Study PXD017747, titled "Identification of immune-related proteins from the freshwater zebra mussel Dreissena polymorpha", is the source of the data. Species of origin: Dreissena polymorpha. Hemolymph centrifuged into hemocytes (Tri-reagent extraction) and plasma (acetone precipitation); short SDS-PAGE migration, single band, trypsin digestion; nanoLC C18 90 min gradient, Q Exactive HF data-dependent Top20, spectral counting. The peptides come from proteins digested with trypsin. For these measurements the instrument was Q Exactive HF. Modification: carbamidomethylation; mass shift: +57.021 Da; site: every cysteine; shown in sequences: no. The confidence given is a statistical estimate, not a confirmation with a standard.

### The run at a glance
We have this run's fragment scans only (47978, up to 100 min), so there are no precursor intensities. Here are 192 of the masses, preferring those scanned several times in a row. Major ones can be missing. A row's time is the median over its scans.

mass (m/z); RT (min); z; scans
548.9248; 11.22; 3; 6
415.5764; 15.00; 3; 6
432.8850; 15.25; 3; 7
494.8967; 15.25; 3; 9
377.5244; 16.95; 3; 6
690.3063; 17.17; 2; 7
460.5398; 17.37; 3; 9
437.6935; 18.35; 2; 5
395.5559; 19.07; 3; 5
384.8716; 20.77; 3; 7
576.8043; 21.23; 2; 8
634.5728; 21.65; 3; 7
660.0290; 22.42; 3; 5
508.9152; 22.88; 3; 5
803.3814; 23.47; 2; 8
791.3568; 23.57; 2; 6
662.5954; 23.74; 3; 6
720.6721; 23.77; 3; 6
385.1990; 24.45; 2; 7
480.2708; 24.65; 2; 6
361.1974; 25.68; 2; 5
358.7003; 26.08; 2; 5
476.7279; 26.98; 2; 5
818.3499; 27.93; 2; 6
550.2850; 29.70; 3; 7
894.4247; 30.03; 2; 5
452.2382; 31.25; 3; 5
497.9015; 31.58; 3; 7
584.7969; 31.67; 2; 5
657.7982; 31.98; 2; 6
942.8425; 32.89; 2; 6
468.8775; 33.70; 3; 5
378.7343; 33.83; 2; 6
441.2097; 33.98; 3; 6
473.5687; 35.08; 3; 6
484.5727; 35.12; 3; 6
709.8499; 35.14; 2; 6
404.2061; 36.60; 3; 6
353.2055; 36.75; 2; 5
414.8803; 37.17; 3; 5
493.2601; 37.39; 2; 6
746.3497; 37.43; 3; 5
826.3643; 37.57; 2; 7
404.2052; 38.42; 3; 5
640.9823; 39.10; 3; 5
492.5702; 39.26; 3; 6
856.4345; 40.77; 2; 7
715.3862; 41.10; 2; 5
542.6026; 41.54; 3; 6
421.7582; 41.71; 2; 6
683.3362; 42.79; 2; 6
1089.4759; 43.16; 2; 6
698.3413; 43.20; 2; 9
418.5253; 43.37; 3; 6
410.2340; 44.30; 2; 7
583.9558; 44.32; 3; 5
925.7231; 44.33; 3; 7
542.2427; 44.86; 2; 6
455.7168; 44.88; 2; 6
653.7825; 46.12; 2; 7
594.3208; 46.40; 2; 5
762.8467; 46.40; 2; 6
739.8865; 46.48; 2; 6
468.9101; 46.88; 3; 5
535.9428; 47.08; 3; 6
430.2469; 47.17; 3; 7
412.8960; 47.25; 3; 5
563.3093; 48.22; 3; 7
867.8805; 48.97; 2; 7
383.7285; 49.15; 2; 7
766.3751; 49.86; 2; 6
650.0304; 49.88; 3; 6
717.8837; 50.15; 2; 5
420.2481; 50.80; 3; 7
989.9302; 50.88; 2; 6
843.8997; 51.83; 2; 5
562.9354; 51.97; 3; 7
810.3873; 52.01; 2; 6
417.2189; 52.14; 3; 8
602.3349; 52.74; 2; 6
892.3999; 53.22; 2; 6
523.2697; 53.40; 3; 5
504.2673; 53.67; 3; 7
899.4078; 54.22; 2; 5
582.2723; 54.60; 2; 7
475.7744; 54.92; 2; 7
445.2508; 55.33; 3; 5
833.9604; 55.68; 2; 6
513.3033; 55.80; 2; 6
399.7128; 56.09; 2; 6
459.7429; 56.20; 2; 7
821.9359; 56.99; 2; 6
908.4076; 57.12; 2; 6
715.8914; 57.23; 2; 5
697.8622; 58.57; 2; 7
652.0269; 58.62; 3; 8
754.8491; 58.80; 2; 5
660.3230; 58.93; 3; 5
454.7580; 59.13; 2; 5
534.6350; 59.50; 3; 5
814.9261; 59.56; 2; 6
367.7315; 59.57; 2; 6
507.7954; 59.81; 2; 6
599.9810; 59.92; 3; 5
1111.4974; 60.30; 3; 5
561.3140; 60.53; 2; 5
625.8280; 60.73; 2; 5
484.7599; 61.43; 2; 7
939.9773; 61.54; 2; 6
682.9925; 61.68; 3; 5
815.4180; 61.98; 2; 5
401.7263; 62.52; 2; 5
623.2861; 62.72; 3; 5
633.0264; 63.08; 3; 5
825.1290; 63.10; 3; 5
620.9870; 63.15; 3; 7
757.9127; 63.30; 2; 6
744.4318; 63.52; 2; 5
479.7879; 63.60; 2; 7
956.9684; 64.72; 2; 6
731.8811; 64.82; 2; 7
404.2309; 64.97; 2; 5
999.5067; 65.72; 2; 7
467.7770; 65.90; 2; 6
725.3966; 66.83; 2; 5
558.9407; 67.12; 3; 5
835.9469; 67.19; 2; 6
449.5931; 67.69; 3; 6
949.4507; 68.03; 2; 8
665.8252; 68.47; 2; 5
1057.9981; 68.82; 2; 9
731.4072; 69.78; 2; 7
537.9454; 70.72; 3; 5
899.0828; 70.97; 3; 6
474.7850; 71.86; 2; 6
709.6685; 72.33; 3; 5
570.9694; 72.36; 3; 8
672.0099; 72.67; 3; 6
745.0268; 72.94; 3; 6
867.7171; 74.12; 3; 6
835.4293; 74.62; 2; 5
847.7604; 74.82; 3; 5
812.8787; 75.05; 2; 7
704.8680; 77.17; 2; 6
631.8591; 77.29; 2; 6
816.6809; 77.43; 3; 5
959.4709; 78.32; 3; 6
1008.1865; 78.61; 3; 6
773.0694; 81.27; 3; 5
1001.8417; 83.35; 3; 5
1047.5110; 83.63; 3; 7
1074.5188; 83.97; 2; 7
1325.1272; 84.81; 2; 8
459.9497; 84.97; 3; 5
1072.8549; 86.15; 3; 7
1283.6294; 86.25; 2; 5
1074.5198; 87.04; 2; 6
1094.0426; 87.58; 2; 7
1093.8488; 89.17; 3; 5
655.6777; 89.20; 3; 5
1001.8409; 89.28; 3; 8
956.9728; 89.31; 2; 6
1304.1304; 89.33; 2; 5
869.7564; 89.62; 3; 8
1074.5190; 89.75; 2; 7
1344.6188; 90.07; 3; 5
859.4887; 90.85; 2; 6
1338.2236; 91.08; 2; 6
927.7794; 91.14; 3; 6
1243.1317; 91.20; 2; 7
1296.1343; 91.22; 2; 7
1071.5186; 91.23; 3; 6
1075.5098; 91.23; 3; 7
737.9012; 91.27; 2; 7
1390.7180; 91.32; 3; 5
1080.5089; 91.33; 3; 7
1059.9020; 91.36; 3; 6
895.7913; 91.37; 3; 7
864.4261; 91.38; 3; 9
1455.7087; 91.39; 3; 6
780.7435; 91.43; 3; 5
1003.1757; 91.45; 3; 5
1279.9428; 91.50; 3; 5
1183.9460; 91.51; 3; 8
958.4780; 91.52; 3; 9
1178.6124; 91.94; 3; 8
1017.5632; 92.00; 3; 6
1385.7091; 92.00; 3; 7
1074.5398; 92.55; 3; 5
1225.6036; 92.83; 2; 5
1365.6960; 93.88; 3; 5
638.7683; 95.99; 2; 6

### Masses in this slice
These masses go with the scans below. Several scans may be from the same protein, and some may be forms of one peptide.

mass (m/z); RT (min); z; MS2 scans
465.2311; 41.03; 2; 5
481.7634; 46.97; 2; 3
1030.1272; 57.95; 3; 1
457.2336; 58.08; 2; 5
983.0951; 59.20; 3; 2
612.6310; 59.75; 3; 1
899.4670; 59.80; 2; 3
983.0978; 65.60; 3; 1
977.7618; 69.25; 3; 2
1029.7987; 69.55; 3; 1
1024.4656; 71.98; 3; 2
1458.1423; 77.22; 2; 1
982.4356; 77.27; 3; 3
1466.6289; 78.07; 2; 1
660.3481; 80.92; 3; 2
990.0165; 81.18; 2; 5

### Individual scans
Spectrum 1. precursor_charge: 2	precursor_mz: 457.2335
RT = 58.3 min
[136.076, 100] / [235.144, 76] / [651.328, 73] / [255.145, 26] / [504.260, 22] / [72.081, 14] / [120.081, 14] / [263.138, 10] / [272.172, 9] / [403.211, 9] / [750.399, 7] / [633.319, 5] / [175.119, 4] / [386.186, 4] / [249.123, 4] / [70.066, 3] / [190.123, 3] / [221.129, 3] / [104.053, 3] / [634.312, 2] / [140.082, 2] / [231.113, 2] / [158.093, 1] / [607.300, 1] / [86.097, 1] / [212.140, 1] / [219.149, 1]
Fragment annotation: 175.119 y1 +R; 272.172 y2 +P; 403.211 y3 +M; 504.260 y4 +T; 651.328 y5 +F; 750.399 y6 +V; 263.138 b2 +YV; 158.093 y1-NH3; 255.145 y2-NH3; 386.186 y3-NH3; 633.319 y5-H2O; 235.144 a2; 221.129 int FT-CO; 231.113 int FT-H2O; 249.123 int FT; 70.066 imm. P; 72.081 imm. V; 104.053 imm. M; 120.081 imm. F; 136.076 imm. Y
Best hit: YVFTMPR [99%]
From: Alpha-2-macroglobulin (DPMN_107739, A0A9D4K7I7)

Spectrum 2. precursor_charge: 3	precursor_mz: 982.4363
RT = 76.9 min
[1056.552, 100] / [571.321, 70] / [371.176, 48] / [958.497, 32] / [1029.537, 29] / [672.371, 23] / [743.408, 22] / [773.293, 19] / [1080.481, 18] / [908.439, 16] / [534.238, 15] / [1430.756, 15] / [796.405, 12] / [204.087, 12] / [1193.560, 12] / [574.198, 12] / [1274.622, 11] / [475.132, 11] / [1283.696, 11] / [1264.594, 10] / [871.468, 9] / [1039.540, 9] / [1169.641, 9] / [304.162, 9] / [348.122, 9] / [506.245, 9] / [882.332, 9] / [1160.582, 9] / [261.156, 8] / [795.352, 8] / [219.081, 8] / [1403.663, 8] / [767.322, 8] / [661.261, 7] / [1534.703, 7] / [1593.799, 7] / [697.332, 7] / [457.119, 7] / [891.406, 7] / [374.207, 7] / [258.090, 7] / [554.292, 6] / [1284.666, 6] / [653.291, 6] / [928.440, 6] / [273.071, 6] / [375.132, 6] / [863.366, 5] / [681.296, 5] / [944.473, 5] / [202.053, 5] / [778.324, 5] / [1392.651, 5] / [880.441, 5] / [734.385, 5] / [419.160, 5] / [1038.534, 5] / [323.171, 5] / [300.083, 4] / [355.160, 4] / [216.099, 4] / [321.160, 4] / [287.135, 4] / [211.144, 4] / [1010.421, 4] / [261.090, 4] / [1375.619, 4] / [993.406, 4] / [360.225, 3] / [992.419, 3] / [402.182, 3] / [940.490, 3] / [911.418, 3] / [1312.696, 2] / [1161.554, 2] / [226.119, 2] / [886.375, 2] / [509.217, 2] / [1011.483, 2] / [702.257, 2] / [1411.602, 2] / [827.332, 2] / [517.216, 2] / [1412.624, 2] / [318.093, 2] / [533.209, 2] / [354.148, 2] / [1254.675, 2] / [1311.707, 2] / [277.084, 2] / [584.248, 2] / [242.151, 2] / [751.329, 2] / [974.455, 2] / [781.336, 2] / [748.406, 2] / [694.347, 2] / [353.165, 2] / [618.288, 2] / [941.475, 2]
Fragment annotation: -
Best hit: unidentified

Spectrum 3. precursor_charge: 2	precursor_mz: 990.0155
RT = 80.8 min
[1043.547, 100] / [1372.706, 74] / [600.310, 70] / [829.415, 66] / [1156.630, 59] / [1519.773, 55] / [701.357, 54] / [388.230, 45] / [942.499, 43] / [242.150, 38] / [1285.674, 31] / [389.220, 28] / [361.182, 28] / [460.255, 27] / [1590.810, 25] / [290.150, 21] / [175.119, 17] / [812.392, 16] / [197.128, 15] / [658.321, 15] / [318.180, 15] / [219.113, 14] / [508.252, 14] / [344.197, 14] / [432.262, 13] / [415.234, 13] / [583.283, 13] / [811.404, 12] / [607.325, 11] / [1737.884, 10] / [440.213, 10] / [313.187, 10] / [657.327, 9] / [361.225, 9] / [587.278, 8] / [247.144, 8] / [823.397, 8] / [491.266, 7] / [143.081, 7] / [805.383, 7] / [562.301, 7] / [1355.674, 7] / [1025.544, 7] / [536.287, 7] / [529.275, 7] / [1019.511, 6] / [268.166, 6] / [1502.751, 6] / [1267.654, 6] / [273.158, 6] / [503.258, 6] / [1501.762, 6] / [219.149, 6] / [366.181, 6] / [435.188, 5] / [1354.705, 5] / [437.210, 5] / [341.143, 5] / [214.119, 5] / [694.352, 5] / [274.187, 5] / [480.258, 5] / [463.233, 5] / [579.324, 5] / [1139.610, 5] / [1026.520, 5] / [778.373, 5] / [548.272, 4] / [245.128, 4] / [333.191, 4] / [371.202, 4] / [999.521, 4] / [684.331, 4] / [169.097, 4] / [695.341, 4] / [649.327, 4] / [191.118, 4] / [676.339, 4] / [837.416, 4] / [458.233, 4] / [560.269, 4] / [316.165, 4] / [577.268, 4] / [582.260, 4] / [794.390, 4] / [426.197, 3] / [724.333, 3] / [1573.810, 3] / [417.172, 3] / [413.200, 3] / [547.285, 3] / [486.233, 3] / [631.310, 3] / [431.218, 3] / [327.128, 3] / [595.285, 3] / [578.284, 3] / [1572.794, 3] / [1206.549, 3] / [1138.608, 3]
Fragment annotation: 175.119 y1 +R; 274.187 y2 +V; 388.230 y3 +N; 503.258 y4 +D; 600.310 y5 +P; 701.357 y6 +T; 829.415 y7 +Q; 942.499 y8 +I; 1043.547 y9 +T; 1156.630 y10 +I; 1285.674 y11 +E; 1372.706 y12 +S; 1519.773 y13 +F; 1590.810 y14 +A; 1737.884 y15 +F; 143.081 b2 +AA; 242.150 b3 +V; 389.220 b4 +F; 460.255 b5 +A; 607.325 b6 +F; 694.352 b7 +S; 823.397 b8 +E; 486.233 y4-NH3; 583.283 y5-NH3; 684.331 y6-NH3; 811.404 y7-H2O; 812.392 y7-NH3; 1025.544 y9-H2O; 1026.520 y9-NH3; 1139.610 y10-NH3; 1267.654 y11-H2O; 1354.705 y12-H2O; 1355.674 y12-NH3; 1501.762 y13-H2O; 1502.751 y13-NH3; 1572.794 y14-H2O; 676.339 b7-H2O; 805.383 b8-H2O; 1019.511 b10-H2O; 361.225 a4; 432.262 a5; 579.324 a6; 191.118 int FA-CO; 214.119 int NV; 219.113 int FA; 219.149 int VF-CO; 247.144 int VF; 318.180 int AVF; 327.128 int PDN; 366.181 int FAF; 426.197 int PDNV; 435.188 int AFSE; 1573.810 y14-H2O 13C
Best hit: AAVFAFSEITIQTPDNVR [99%]
From: Alpha-2-macroglobulin (DPMN_107739, A0A9D4K7I7)

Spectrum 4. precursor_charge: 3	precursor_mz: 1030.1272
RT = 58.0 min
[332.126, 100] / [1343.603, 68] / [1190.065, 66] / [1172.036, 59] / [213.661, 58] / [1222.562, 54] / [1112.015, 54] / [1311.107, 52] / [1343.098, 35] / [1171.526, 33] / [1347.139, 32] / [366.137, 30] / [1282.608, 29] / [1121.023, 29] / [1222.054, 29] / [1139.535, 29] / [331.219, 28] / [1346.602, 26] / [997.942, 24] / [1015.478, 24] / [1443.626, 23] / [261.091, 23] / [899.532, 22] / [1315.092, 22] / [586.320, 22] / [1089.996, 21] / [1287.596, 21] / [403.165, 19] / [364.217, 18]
Fragment annotation: 331.219 y2 +RR; 364.217 y6²⁺; 586.320 y11²⁺; 1121.023 y19²⁺; 1171.526 y20²⁺ +T; 1222.054 y21²⁺ +T; 1315.092 y23²⁺ +GQ[Deamidated]; 1343.603 y24²⁺ +G; 1443.626 y26²⁺ +EA; 332.126 b3 +AME; 403.165 b4 +A; 1112.015 y19-H2O²⁺; 1139.535 y20-CH4SO²⁺; 1190.065 y21-CH4SO²⁺; 261.091 int ME; 1172.036 y20²⁺ 13C; 1222.562 y21²⁺ 13C
Best hit: AMEAGGQ[Deamidated]TTFCLQM[Oxidation]ENMASQASPGIERR [25%]; alternatively AMEAGGQ[Deamidated]TTFCLQMENM[Oxidation]ASQASPGIERR [20%]; alternatively AMEAGGQTTFCLQM[Oxidation]EN[Deamidated]MASQASPGIERR [20%]; alternatively AMEAGGQTTFCLQ[Deamidated]M[Oxidation]ENMASQASPGIERR [10%]
From: Alpha-2-macroglobulin (DPMN_107739, A0A9D4K7I7), if the peptide is right

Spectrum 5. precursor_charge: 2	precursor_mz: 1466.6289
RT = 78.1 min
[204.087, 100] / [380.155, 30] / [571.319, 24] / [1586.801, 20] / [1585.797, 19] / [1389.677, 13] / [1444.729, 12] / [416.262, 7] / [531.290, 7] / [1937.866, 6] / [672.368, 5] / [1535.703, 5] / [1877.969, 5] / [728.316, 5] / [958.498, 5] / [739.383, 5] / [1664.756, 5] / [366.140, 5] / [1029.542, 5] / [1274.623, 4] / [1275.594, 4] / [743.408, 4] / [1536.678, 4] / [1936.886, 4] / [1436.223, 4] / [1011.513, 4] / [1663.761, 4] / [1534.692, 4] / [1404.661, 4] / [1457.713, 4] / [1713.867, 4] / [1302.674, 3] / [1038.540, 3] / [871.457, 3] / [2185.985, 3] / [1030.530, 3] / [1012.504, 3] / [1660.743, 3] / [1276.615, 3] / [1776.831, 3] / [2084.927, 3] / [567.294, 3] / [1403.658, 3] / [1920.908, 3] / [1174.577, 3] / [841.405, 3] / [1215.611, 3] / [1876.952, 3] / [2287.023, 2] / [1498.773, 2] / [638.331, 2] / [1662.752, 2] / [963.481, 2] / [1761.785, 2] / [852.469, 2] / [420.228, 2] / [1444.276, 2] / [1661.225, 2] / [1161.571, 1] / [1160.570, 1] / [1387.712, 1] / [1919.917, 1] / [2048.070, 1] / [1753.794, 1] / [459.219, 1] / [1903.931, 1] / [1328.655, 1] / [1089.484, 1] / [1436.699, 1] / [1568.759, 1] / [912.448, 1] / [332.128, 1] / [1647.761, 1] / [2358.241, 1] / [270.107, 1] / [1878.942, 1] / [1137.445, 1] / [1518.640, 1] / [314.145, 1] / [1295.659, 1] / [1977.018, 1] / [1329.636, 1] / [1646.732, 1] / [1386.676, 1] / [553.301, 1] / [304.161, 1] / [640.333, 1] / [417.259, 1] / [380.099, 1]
Fragment annotation: 304.161 y2 +ER; 571.319 y5 +PGI; 1276.615 y12; 1536.678 y14 +ME; 1664.756 y15 +Q; 1937.866 y17 +CL; 2084.927 y18 +F; 2185.985 y19 +T; 2287.023 y20 +T; 332.128 b3 +AME; 553.301 y5-H2O; 640.333 y6-H2O; 1518.640 y14-H2O; 1646.732 y15-H2O; 728.316 b8-H2O; 1137.445 b11-NH3
Best hit: AMEAGGQTTFCLQMENM[Oxidation]ASQASPGIER isolated at M+1 [50%]; alternatively AMEAGGQ[Deamidated]TTFCLQMENM[Oxidation]ASQASPGIER [35%]
From: Alpha-2-macroglobulin (DPMN_107739, A0A9D4K7I7)

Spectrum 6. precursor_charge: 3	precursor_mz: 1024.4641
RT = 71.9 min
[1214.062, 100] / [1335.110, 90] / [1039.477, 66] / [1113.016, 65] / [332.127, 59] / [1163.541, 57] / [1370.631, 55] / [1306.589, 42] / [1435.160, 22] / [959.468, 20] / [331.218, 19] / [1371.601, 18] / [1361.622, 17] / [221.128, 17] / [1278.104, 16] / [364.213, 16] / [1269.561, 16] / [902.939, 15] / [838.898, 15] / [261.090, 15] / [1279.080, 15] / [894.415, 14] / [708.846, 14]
Fragment annotation: 331.218 y2 +RR; 364.213 y6²⁺; 708.846 y13²⁺; 838.898 y15²⁺ +ME; 902.939 y16²⁺ +Q; 959.468 y17²⁺ +L; 1039.477 y18²⁺ +C; 1113.016 y19²⁺ +F; 1163.541 y20²⁺ +T; 1214.062 y21²⁺ +T; 1278.104 y22²⁺ +Q; 1306.589 y23²⁺ +G; 1335.110 y24²⁺ +G; 1370.631 y25²⁺ +A; 1435.160 y26²⁺ +E; 332.127 b3 +AME; 894.415 y16-NH3²⁺; 1269.561 y22-NH3²⁺; 1361.622 y25-H2O²⁺; 261.090 int ME
Best hit: AMEAGGQTTFCLQMENMASQASPGIERR [99%]
From: Alpha-2-macroglobulin (DPMN_107739, A0A9D4K7I7)

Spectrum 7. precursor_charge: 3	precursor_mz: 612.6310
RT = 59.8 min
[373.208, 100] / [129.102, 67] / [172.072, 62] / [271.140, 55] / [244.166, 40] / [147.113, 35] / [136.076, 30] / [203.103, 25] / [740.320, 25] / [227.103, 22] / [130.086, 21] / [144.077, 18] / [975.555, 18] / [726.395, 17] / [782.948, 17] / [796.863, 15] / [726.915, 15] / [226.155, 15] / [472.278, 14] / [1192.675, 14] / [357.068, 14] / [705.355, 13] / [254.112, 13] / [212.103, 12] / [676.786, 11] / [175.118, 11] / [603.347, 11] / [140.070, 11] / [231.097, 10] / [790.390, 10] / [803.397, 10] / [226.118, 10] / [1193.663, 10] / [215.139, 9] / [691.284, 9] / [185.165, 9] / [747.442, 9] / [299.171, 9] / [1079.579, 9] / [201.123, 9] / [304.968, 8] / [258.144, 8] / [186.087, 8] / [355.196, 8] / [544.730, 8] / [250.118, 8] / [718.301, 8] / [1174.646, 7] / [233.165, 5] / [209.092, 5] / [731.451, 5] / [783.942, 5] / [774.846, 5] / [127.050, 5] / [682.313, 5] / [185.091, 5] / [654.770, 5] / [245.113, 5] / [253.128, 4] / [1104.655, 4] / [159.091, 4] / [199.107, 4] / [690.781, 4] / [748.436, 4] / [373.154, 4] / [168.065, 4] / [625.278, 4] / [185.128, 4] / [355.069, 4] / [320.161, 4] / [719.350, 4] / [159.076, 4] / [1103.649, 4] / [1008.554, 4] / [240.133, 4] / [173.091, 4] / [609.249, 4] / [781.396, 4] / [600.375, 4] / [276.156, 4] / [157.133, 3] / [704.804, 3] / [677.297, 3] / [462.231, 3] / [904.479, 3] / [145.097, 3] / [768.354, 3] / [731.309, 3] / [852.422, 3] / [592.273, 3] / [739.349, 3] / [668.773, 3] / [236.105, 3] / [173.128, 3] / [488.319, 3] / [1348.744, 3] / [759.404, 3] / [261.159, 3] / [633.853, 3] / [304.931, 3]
Fragment annotation: 147.113 y1 +K; 244.166 y2 +P; 748.436 y6; 803.397 y13²⁺; 231.097 b2 +TE; 544.730 b9²⁺; 609.249 b10²⁺ +E; 690.781 b11²⁺ +Y; 740.320 b12²⁺ +V; 796.863 b13²⁺ +L; 129.102 y1-H2O; 130.086 y1-NH3; 226.155 y2-H2O; 691.284 b6-NH3; 731.309 b12-H2O²⁺; 203.103 a2; 136.076 imm. Y
Best hit: TETQTFKVDEYVLPK, carrying a calcium ion in place of two protons (+37.947 Da) at an undetermined site [90%]
From: Alpha-2-macroglobulin (DPMN_107739, A0A9D4K7I7)

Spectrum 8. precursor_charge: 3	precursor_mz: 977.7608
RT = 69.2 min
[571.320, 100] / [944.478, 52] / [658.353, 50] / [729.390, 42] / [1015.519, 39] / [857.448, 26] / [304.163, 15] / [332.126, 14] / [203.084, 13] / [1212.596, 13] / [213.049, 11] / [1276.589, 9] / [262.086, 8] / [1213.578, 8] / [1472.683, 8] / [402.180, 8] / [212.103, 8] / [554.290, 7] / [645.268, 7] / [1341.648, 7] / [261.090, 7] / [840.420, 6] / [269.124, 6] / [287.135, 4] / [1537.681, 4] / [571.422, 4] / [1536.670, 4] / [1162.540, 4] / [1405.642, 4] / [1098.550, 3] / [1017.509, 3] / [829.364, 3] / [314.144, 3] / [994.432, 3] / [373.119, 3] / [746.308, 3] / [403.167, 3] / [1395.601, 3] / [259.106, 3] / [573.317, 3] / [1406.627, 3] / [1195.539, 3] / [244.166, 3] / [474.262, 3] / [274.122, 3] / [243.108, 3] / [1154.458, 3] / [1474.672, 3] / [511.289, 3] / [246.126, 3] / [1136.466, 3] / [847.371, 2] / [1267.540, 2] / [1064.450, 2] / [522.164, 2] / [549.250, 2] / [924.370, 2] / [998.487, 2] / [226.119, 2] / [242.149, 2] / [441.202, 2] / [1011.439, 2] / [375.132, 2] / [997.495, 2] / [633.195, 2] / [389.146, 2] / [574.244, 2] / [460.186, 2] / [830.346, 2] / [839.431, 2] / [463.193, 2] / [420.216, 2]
Fragment annotation: 304.163 y2 +ER; 474.262 y4 +GI; 571.320 y5 +P; 658.353 y6 +S; 729.390 y7 +A; 857.448 y8 +Q; 944.478 y9 +S; 1015.519 y10 +A; 1162.540 y11 +M[Oxidation]; 1276.589 y12 +N; 1405.642 y13 +E; 1536.670 y14 +M; 203.084 b2 +AM; 332.126 b3 +E; 403.167 b4 +A; 460.186 b5 +G; 645.268 b7 +GQ; 746.308 b8 +T; 847.371 b9 +T; 994.432 b10 +F; 1154.458 b11 +C; 1267.540 b12 +L; 1395.601 b13 +Q; 287.135 y2-NH3; 554.290 y5-NH3; 839.431 y8-H2O; 840.420 y8-NH3; 420.216 y8-H2O²⁺; 997.495 y10-H2O; 998.487 y10-NH3; 1098.550 y11-CH4SO; 1212.596 y12-CH4SO; 1472.683 y14-CH4SO; 829.364 b9-H2O; 830.346 b9-NH3; 1136.466 b11-H2O; 242.149 int LQ; 243.108 int GGQ; 246.126 int CL-CO; 261.090 int ME; 262.086 int NM[Oxidation]; 274.122 int CL; 314.144 int AGGQ; 375.132 int MEN; 389.146 int QME; 402.180 int CLQ; 549.250 int FCLQ; 1537.681 y14 13C
Best hit: AMEAGGQTTFCLQMENM[Oxidation]ASQASPGIER [98%]
From: Alpha-2-macroglobulin (DPMN_107739, A0A9D4K7I7)

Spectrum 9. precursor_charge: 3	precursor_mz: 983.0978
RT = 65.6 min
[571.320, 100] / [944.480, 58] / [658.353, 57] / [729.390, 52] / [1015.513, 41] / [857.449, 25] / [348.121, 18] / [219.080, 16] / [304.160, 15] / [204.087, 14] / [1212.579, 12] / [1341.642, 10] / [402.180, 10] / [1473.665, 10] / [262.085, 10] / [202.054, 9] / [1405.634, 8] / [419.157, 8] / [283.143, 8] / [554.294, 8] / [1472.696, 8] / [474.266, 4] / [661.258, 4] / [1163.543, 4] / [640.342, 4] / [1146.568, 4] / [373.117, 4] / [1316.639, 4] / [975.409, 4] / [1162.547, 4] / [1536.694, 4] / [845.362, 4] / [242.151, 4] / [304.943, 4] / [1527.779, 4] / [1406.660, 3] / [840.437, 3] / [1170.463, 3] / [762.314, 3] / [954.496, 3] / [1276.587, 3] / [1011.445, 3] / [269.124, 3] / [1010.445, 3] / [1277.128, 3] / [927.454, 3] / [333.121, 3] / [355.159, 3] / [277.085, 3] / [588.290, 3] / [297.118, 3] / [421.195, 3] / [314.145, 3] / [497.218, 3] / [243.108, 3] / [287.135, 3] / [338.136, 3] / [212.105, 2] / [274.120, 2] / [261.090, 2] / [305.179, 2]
Relative to scan 8, the neutral mass is about 16.01 Da heavier. The peaks in common include scan 8's y7, y8, y9, y10, y11, y12, y13 and y14. Shifted by that mass: that scan's b8 to 762.314, b11 to 1170.463.
Fragment annotation: 304.160 y2 +ER; 474.266 y4 +GI; 571.320 y5 +P; 658.353 y6 +S; 729.390 y7 +A; 857.449 y8 +Q; 944.480 y9 +S; 1015.513 y10 +A; 1162.547 y11 +M[Oxidation]; 1276.587 y12 +N; 1405.634 y13 +E; 1536.694 y14 +M; 219.080 b2 +AM[Oxidation]; 348.121 b3 +E; 419.157 b4 +A; 661.258 b7 +GGQ; 762.314 b8 +T; 1170.463 b11 +TFC; 287.135 y2-NH3; 554.294 y5-NH3; 640.342 y6-H2O; 927.454 y9-NH3; 1341.642 y13-CH4SO; 355.159 b4-CH4SO; 242.151 int LQ; 243.108 int GGQ; 261.090 int ME; 262.085 int NM[Oxidation]; 274.120 int CL; 277.085 int M[Oxidation]E; 314.145 int AGGQ; 333.121 int NM[Oxidation]A; 402.180 int CLQ; 1163.543 y11 13C
Best hit: AM[Oxidation]EAGGQTTFCLQMENM[Oxidation]ASQASPGIER [98%]
From: Alpha-2-macroglobulin (DPMN_107739, A0A9D4K7I7)

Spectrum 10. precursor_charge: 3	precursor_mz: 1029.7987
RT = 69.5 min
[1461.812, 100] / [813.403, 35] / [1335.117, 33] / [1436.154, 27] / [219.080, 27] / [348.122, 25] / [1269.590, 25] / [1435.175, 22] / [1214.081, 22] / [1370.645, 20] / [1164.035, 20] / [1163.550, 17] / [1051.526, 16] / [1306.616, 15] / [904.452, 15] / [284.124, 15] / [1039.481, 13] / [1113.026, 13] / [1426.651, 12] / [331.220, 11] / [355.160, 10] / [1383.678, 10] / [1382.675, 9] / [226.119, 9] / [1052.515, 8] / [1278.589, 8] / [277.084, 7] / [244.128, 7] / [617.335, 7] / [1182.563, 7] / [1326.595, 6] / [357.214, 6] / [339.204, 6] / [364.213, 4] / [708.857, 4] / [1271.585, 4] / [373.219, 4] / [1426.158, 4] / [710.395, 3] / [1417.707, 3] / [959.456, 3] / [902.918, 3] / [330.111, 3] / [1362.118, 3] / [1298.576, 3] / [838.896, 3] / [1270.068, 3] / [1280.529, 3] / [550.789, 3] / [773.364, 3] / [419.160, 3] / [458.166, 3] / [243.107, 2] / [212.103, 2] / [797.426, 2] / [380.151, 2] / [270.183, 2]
Relative to scan 6, the neutral mass is about 16.00 Da heavier. The peaks in common include that scan's y18²⁺, y19²⁺, y20²⁺, y21²⁺, y23²⁺, y24²⁺, y25²⁺ and y26²⁺. Shifted by that mass: that scan's b3 to 348.122.
Fragment annotation: 331.220 y2 +RR; 364.213 y6²⁺; 550.789 y10²⁺; 708.857 y13²⁺ +NMA; 773.364 y14²⁺ +E; 838.896 y15²⁺ +M; 902.918 y16²⁺ +Q; 959.456 y17²⁺ +L; 1039.481 y18²⁺ +C; 1113.026 y19²⁺ +F; 1163.550 y20²⁺ +T; 1214.081 y21²⁺ +T; 1306.616 y23²⁺ +GQ; 1335.117 y24²⁺ +G; 1370.645 y25²⁺ +A; 1435.175 y26²⁺ +E; 219.080 b2 +AM[Oxidation]; 348.122 b3 +E; 419.160 b4 +A; 710.395 y6-NH3; 797.426 y7-NH3; 1269.590 y22-NH3²⁺; 1326.595 y24-NH3²⁺; 1362.118 y25-NH3²⁺; 1426.158 y26-H2O²⁺; 1426.651 y26-NH3²⁺; 284.124 b3-CH4SO; 330.111 b3-H2O; 355.160 b4-CH4SO; 458.166 b5-H2O; 243.107 int GGQ; 277.084 int M[Oxidation]E
Best hit: AM[Oxidation]EAGGQTTFCLQMENMASQASPGIERR [99%]
From: Alpha-2-macroglobulin (DPMN_107739, A0A9D4K7I7)

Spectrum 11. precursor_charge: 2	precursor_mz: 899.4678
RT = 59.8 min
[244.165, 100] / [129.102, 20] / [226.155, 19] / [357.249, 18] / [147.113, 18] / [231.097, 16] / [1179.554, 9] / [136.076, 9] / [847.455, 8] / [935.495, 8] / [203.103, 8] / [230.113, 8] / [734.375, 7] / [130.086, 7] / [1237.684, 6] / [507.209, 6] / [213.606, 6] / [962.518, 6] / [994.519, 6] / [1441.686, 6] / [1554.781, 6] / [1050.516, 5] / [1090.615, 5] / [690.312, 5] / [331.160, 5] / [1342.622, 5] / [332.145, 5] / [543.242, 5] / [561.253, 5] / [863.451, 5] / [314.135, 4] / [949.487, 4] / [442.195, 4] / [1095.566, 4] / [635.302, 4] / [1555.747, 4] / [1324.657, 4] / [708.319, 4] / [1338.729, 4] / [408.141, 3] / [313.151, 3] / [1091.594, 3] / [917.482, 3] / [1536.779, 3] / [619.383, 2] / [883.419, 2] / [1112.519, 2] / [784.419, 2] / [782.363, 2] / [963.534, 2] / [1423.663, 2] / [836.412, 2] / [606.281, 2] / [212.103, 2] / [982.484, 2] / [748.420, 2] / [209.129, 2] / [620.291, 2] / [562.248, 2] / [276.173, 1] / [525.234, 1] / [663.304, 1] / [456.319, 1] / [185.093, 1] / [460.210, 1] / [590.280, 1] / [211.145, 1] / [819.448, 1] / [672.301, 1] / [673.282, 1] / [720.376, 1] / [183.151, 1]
Compared with scan 7, the neutral mass is about 37.95 Da lighter. Recurring here: scan 7's b2, y1, y2 and y6. Moved by the same mass, divided by the ion's charge: that scan's b10²⁺ to 590.280, y13²⁺ to 784.419.
Fragment annotation: 147.113 y1 +K; 244.165 y2 +P; 357.249 y3 +L; 456.319 y4 +V; 619.383 y5 +Y; 748.420 y6 +E; 863.451 y7 +D; 962.518 y8 +V; 1090.615 y9 +K; 1237.684 y10 +F; 1338.729 y11 +T; 784.419 y13²⁺ +TQ; 231.097 b2 +TE; 332.145 b3 +T; 460.210 b4 +Q; 561.253 b5 +T; 708.319 b6 +F; 836.412 b7 +K; 935.495 b8 +V; 1050.516 b9 +D; 1179.554 b10 +E; 590.280 b10²⁺; 1342.622 b11 +Y; 1441.686 b12 +V; 1554.781 b13 +L; 129.102 y1-H2O; 130.086 y1-NH3; 226.155 y2-H2O; 314.135 b3-H2O; 442.195 b4-H2O; 543.242 b5-H2O; 690.312 b6-H2O; 917.482 b8-H2O; 663.304 b11-NH3²⁺; 1423.663 b12-H2O; 203.103 a2; 183.151 int LP-CO; 211.145 int LP; 212.103 int TQ-H2O; 230.113 int TQ; 276.173 int FK; 313.151 int TQT-H2O; 331.160 int TQT; 408.141 int DEY; 507.209 int VDEY; 136.076 imm. Y
Best hit: TETQTFKVDEYVLPK [99%]
From: Alpha-2-macroglobulin (DPMN_107739, A0A9D4K7I7)

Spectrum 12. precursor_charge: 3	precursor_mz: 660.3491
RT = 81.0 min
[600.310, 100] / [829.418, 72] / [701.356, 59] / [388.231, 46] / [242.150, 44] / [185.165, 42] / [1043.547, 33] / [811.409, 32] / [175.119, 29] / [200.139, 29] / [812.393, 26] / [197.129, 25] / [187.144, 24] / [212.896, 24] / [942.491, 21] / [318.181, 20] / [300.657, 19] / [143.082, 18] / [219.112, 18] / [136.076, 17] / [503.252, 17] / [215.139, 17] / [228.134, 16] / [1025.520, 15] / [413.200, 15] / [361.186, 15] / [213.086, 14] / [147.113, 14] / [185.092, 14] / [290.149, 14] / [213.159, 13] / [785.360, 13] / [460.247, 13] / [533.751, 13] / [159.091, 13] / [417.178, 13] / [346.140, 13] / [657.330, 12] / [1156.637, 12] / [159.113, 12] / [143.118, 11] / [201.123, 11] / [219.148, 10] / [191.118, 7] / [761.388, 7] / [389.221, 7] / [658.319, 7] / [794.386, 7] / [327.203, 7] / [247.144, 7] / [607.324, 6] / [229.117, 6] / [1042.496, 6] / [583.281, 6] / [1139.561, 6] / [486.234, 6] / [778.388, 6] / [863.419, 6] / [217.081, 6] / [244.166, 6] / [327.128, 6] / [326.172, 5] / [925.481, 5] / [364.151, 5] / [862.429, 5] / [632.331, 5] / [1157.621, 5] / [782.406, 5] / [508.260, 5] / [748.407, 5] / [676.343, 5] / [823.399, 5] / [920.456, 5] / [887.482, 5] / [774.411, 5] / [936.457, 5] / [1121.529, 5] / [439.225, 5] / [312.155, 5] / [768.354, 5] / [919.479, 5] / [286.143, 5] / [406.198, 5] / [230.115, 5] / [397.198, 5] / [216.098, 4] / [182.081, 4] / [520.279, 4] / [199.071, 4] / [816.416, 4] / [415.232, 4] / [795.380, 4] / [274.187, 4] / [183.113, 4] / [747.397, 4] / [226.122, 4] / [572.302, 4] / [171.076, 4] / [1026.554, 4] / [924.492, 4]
Same neutral mass as scan 3, in a different charge state and at about the same time. Recurring here: scan 3's y3, y4, y5, y6, y7, y8, y9 and y10.
Fragment annotation: 175.119 y1 +R; 274.187 y2 +V; 388.231 y3 +N; 503.252 y4 +D; 600.310 y5 +P; 300.657 y5²⁺; 701.356 y6 +T; 829.418 y7 +Q; 942.491 y8 +I; 1043.547 y9 +T; 1156.637 y10 +I; 143.082 b2 +AA; 242.150 b3 +V; 389.221 b4 +F; 607.324 b6 +AF; 823.399 b8 +SE; 486.234 y4-NH3; 583.281 y5-NH3; 811.409 y7-H2O; 812.393 y7-NH3; 924.492 y8-H2O; 925.481 y8-NH3; 676.343 b7-H2O; 185.092 int PD-CO; 187.144 int IT-CO; 191.118 int FA-CO; 197.129 int IT-H2O; 199.071 int SE-H2O; 213.086 int PD; 215.139 int IT; 217.081 int SE; 219.112 int FA; 219.148 int VF-CO; 230.115 int QT; 247.144 int VF; 318.181 int AVF; 327.128 int PDN; 346.140 int FSE-H2O; 364.151 int FSE
Best hit: AAVFAFSEITIQTPDNVR [99%]
From: Alpha-2-macroglobulin (DPMN_107739, A0A9D4K7I7)

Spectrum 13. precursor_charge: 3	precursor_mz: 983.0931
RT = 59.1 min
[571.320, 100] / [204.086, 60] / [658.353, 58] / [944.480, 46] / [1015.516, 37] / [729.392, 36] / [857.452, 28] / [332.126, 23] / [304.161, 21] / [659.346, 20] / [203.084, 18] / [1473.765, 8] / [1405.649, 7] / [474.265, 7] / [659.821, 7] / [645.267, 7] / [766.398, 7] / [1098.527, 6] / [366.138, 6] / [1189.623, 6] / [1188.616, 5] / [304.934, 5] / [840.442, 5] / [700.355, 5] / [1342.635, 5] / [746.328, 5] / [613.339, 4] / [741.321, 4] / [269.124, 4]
The same precursor as scan 9, but 6 min earlier. A modification may sit on another residue here, which would move the fragments between the two sites. Shared peaks include scan 9's y4, y5, y6, y7, y8, y9, y10 and y13.
Fragment annotation: 304.161 y2 +ER; 474.265 y4 +GI; 571.320 y5 +P; 658.353 y6 +S; 729.392 y7 +A; 857.452 y8 +Q; 944.480 y9 +S; 1015.516 y10 +A; 1405.649 y13 +ENM[Oxidation]; 203.084 b2 +AM; 332.126 b3 +E; 645.267 b7; 746.328 b8 +T
Best hit: AMEAGGQTTFCLQM[Oxidation]ENM[Oxidation]ASQASPGIER [99%]
From: Alpha-2-macroglobulin (DPMN_107739, A0A9D4K7I7)

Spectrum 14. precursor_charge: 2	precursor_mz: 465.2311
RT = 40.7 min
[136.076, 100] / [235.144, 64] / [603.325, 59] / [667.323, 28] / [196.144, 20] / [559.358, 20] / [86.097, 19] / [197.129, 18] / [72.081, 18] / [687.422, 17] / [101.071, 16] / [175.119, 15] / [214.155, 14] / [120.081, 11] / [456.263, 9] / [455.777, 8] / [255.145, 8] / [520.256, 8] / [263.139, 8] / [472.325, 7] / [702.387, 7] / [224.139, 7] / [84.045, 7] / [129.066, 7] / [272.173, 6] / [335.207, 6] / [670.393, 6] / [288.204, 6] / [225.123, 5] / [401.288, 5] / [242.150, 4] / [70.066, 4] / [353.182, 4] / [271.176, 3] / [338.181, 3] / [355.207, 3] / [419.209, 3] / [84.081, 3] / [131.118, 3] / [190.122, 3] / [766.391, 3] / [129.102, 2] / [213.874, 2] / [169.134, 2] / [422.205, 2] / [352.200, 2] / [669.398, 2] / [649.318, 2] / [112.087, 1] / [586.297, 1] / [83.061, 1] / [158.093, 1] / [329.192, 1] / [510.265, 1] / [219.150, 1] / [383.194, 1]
Against scan 1, this peptide measures about 16.00 Da heavier. The peaks in common include scan 1's b2, y1 and y2. Moved by the same mass: that scan's y3 to 419.209, y4 to 520.256, y5 to 667.323, y6 to 766.391.
Fragment annotation: 175.119 y1 +R; 272.173 y2 +P; 419.209 y3 +M[Oxidation]; 520.256 y4 +T; 667.323 y5 +F; 766.391 y6 +V; 263.139 b2 +YV; 158.093 y1-NH3; 255.145 y2-NH3; 355.207 y3-CH4SO; 603.325 y5-CH4SO; 649.318 y5-H2O; 235.144 a2; 70.066 imm. P; 72.081 imm. V; 112.087 imm. R-NH3; 120.081 imm. F; 136.076 imm. Y
Best hit: YVFTM[Oxidation]PR [99%]
From: Alpha-2-macroglobulin (DPMN_107739, A0A9D4K7I7)

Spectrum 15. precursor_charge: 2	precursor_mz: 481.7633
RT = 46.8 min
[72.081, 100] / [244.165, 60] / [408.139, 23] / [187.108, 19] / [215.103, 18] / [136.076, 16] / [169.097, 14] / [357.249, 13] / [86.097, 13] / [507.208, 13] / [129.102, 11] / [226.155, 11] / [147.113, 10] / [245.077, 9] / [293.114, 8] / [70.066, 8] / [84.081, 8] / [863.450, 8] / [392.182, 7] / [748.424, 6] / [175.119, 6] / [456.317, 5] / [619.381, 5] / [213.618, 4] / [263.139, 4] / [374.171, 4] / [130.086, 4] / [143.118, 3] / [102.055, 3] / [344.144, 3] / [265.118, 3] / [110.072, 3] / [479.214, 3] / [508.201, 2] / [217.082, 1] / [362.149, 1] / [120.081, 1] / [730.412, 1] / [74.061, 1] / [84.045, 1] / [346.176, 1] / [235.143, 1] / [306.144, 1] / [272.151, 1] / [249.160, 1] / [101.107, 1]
Against scan 11, this peptide measures about 835.41 Da lighter. Recurring here: that scan's y1, y2, y3, y4, y5, y6 and y7. Moved by the same mass: that scan's b9 to 215.103 (b2 here), b10 to 344.144 (b3 here), b11 to 507.208 (b4 here).
Fragment annotation: 147.113 y1 +K; 244.165 y2 +P; 357.249 y3 +L; 456.317 y4 +V; 619.381 y5 +Y; 748.424 y6 +E; 863.450 y7 +D; 215.103 b2 +VD; 344.144 b3 +E; 507.208 b4 +Y; 129.102 y1-H2O; 130.086 y1-NH3; 226.155 y2-H2O; 730.412 y6-H2O; 187.108 a2; 479.214 a4; 217.082 int DE-CO; 235.143 int YV-CO; 245.077 int DE; 263.139 int YV; 265.118 int EY-CO; 293.114 int EY; 374.171 int EYV-H2O; 392.182 int EYV; 408.139 int DEY; 70.066 imm. P; 72.081 imm. V; 84.045 imm. E-H2O; 84.081 imm. K-NH3; 86.097 imm. L/I; 101.107 imm. K; 102.055 imm. E; 136.076 imm. Y
Best hit: VDEYVLPK [99%]
From: Alpha-2-macroglobulin (DPMN_107739, A0A9D4K7I7)

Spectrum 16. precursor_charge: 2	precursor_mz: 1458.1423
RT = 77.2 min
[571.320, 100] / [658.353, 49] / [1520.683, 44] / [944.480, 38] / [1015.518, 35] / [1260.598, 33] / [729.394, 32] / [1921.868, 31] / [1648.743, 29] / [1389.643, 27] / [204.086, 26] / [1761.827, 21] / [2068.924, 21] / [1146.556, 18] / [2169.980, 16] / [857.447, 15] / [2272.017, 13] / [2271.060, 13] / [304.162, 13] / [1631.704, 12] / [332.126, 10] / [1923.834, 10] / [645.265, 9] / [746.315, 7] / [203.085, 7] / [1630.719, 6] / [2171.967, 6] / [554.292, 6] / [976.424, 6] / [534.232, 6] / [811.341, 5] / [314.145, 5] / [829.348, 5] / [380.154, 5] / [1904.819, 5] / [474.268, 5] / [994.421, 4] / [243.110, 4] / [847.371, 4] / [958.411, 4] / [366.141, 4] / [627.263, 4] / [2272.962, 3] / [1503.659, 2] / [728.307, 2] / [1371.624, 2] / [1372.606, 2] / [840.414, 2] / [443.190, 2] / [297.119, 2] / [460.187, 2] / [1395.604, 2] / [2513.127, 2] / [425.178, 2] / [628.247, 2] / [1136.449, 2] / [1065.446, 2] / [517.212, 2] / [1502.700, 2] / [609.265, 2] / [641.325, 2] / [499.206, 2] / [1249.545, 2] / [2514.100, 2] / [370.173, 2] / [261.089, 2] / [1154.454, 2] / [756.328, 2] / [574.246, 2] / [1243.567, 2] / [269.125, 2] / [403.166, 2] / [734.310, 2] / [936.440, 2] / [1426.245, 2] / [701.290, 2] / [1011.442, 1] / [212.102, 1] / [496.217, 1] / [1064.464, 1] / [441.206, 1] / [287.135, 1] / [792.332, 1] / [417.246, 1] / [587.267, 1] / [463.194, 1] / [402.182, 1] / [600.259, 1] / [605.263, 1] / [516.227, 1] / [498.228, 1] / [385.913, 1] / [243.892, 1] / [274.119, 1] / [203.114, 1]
Relative to scan 8, this peptide measures about 15.99 Da lighter. The peaks in common include that scan's y2, y4, y5, y6, y7, y8, y9 and y10. Shifted by that mass: that scan's y11 to 1146.556, y12 to 1260.598, y13 to 1389.643, y14 to 1520.683.
Fragment annotation: 304.162 y2 +ER; 417.246 y3 +I; 474.268 y4 +G; 571.320 y5 +P; 658.353 y6 +S; 729.394 y7 +A; 857.447 y8 +Q; 944.480 y9 +S; 1015.518 y10 +A; 1146.556 y11 +M; 1260.598 y12 +N; 1389.643 y13 +E; 1520.683 y14 +M; 1648.743 y15 +Q; 1761.827 y16 +L; 1921.868 y17 +C; 2068.924 y18 +F; 2169.980 y19 +T; 2513.127 y23; 203.085 b2 +AM; 332.126 b3 +E; 403.166 b4 +A; 460.187 b5 +G; 517.212 b6 +G; 645.265 b7 +Q; 746.315 b8 +T; 847.371 b9 +T; 994.421 b10 +F; 1154.454 b11 +C; 1395.604 b13 +LQ; 287.135 y2-NH3; 554.292 y5-NH3; 641.325 y6-NH3; 840.414 y8-NH3; 1243.567 y12-NH3; 1371.624 y13-H2O; 1372.606 y13-NH3; 1503.659 y14-NH3; 1630.719 y15-H2O; 1631.704 y15-NH3; 1904.819 y17-NH3; 728.307 b8-H2O; 829.348 b9-H2O; 976.424 b10-H2O; 1136.449 b11-H2O; 1249.545 b12-H2O; 243.110 int GGQ; 261.089 int ME; 314.145 int AGGQ; 402.182 int CLQ
Best hit: AMEAGGQTTFCLQMENMASQASPGIER [99%]
From: Alpha-2-macroglobulin (DPMN_107739, A0A9D4K7I7)

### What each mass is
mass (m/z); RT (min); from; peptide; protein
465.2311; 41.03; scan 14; YVFTM[Oxidation]PR; Alpha-2-macroglobulin (A0A9D4K7I7)
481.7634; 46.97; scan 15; VDEYVLPK; Alpha-2-macroglobulin (A0A9D4K7I7)
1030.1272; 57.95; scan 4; AMEAGGQ[Deamidated]TTFCLQM[Oxidation]ENMASQASPGIERR (only a guess); Alpha-2-macroglobulin (A0A9D4K7I7), if the peptide is right
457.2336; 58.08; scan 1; YVFTMPR; Alpha-2-macroglobulin (A0A9D4K7I7)
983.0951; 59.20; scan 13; AMEAGGQTTFCLQM[Oxidation]ENM[Oxidation]ASQASPGIER; Alpha-2-macroglobulin (A0A9D4K7I7)
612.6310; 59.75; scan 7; TETQTFKVDEYVLPK with a calcium ion in place of two protons (+37.947 Da); the site is not settled; Alpha-2-macroglobulin (A0A9D4K7I7)
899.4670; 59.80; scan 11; TETQTFKVDEYVLPK; Alpha-2-macroglobulin (A0A9D4K7I7)
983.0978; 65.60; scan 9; AM[Oxidation]EAGGQTTFCLQMENM[Oxidation]ASQASPGIER; Alpha-2-macroglobulin (A0A9D4K7I7)
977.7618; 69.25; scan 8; AMEAGGQTTFCLQMENM[Oxidation]ASQASPGIER; Alpha-2-macroglobulin (A0A9D4K7I7)
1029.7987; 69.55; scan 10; AM[Oxidation]EAGGQTTFCLQMENMASQASPGIERR; Alpha-2-macroglobulin (A0A9D4K7I7)
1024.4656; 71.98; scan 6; AMEAGGQTTFCLQMENMASQASPGIERR; Alpha-2-macroglobulin (A0A9D4K7I7)
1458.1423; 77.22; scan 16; AMEAGGQTTFCLQMENMASQASPGIER; Alpha-2-macroglobulin (A0A9D4K7I7)
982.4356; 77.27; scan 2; unassigned; -
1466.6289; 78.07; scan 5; AMEAGGQTTFCLQMENM[Oxidation]ASQASPGIER isolated at M+1 (uncertain); Alpha-2-macroglobulin (A0A9D4K7I7)
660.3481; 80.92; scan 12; AAVFAFSEITIQTPDNVR; Alpha-2-macroglobulin (A0A9D4K7I7)
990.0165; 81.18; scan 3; AAVFAFSEITIQTPDNVR; Alpha-2-macroglobulin (A0A9D4K7I7)

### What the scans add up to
- Scans 1, 3, 5, 6, 7, 8, 9, 10, 11, 12, 13, 14, 15 and 16: 6 peptides of Alpha-2-macroglobulin (DPMN_107739, A0A9D4K7I7). These scans cover residues 26-60, 176-193 and 232-246 of its 1786 residues. Scan 4 may belong here too.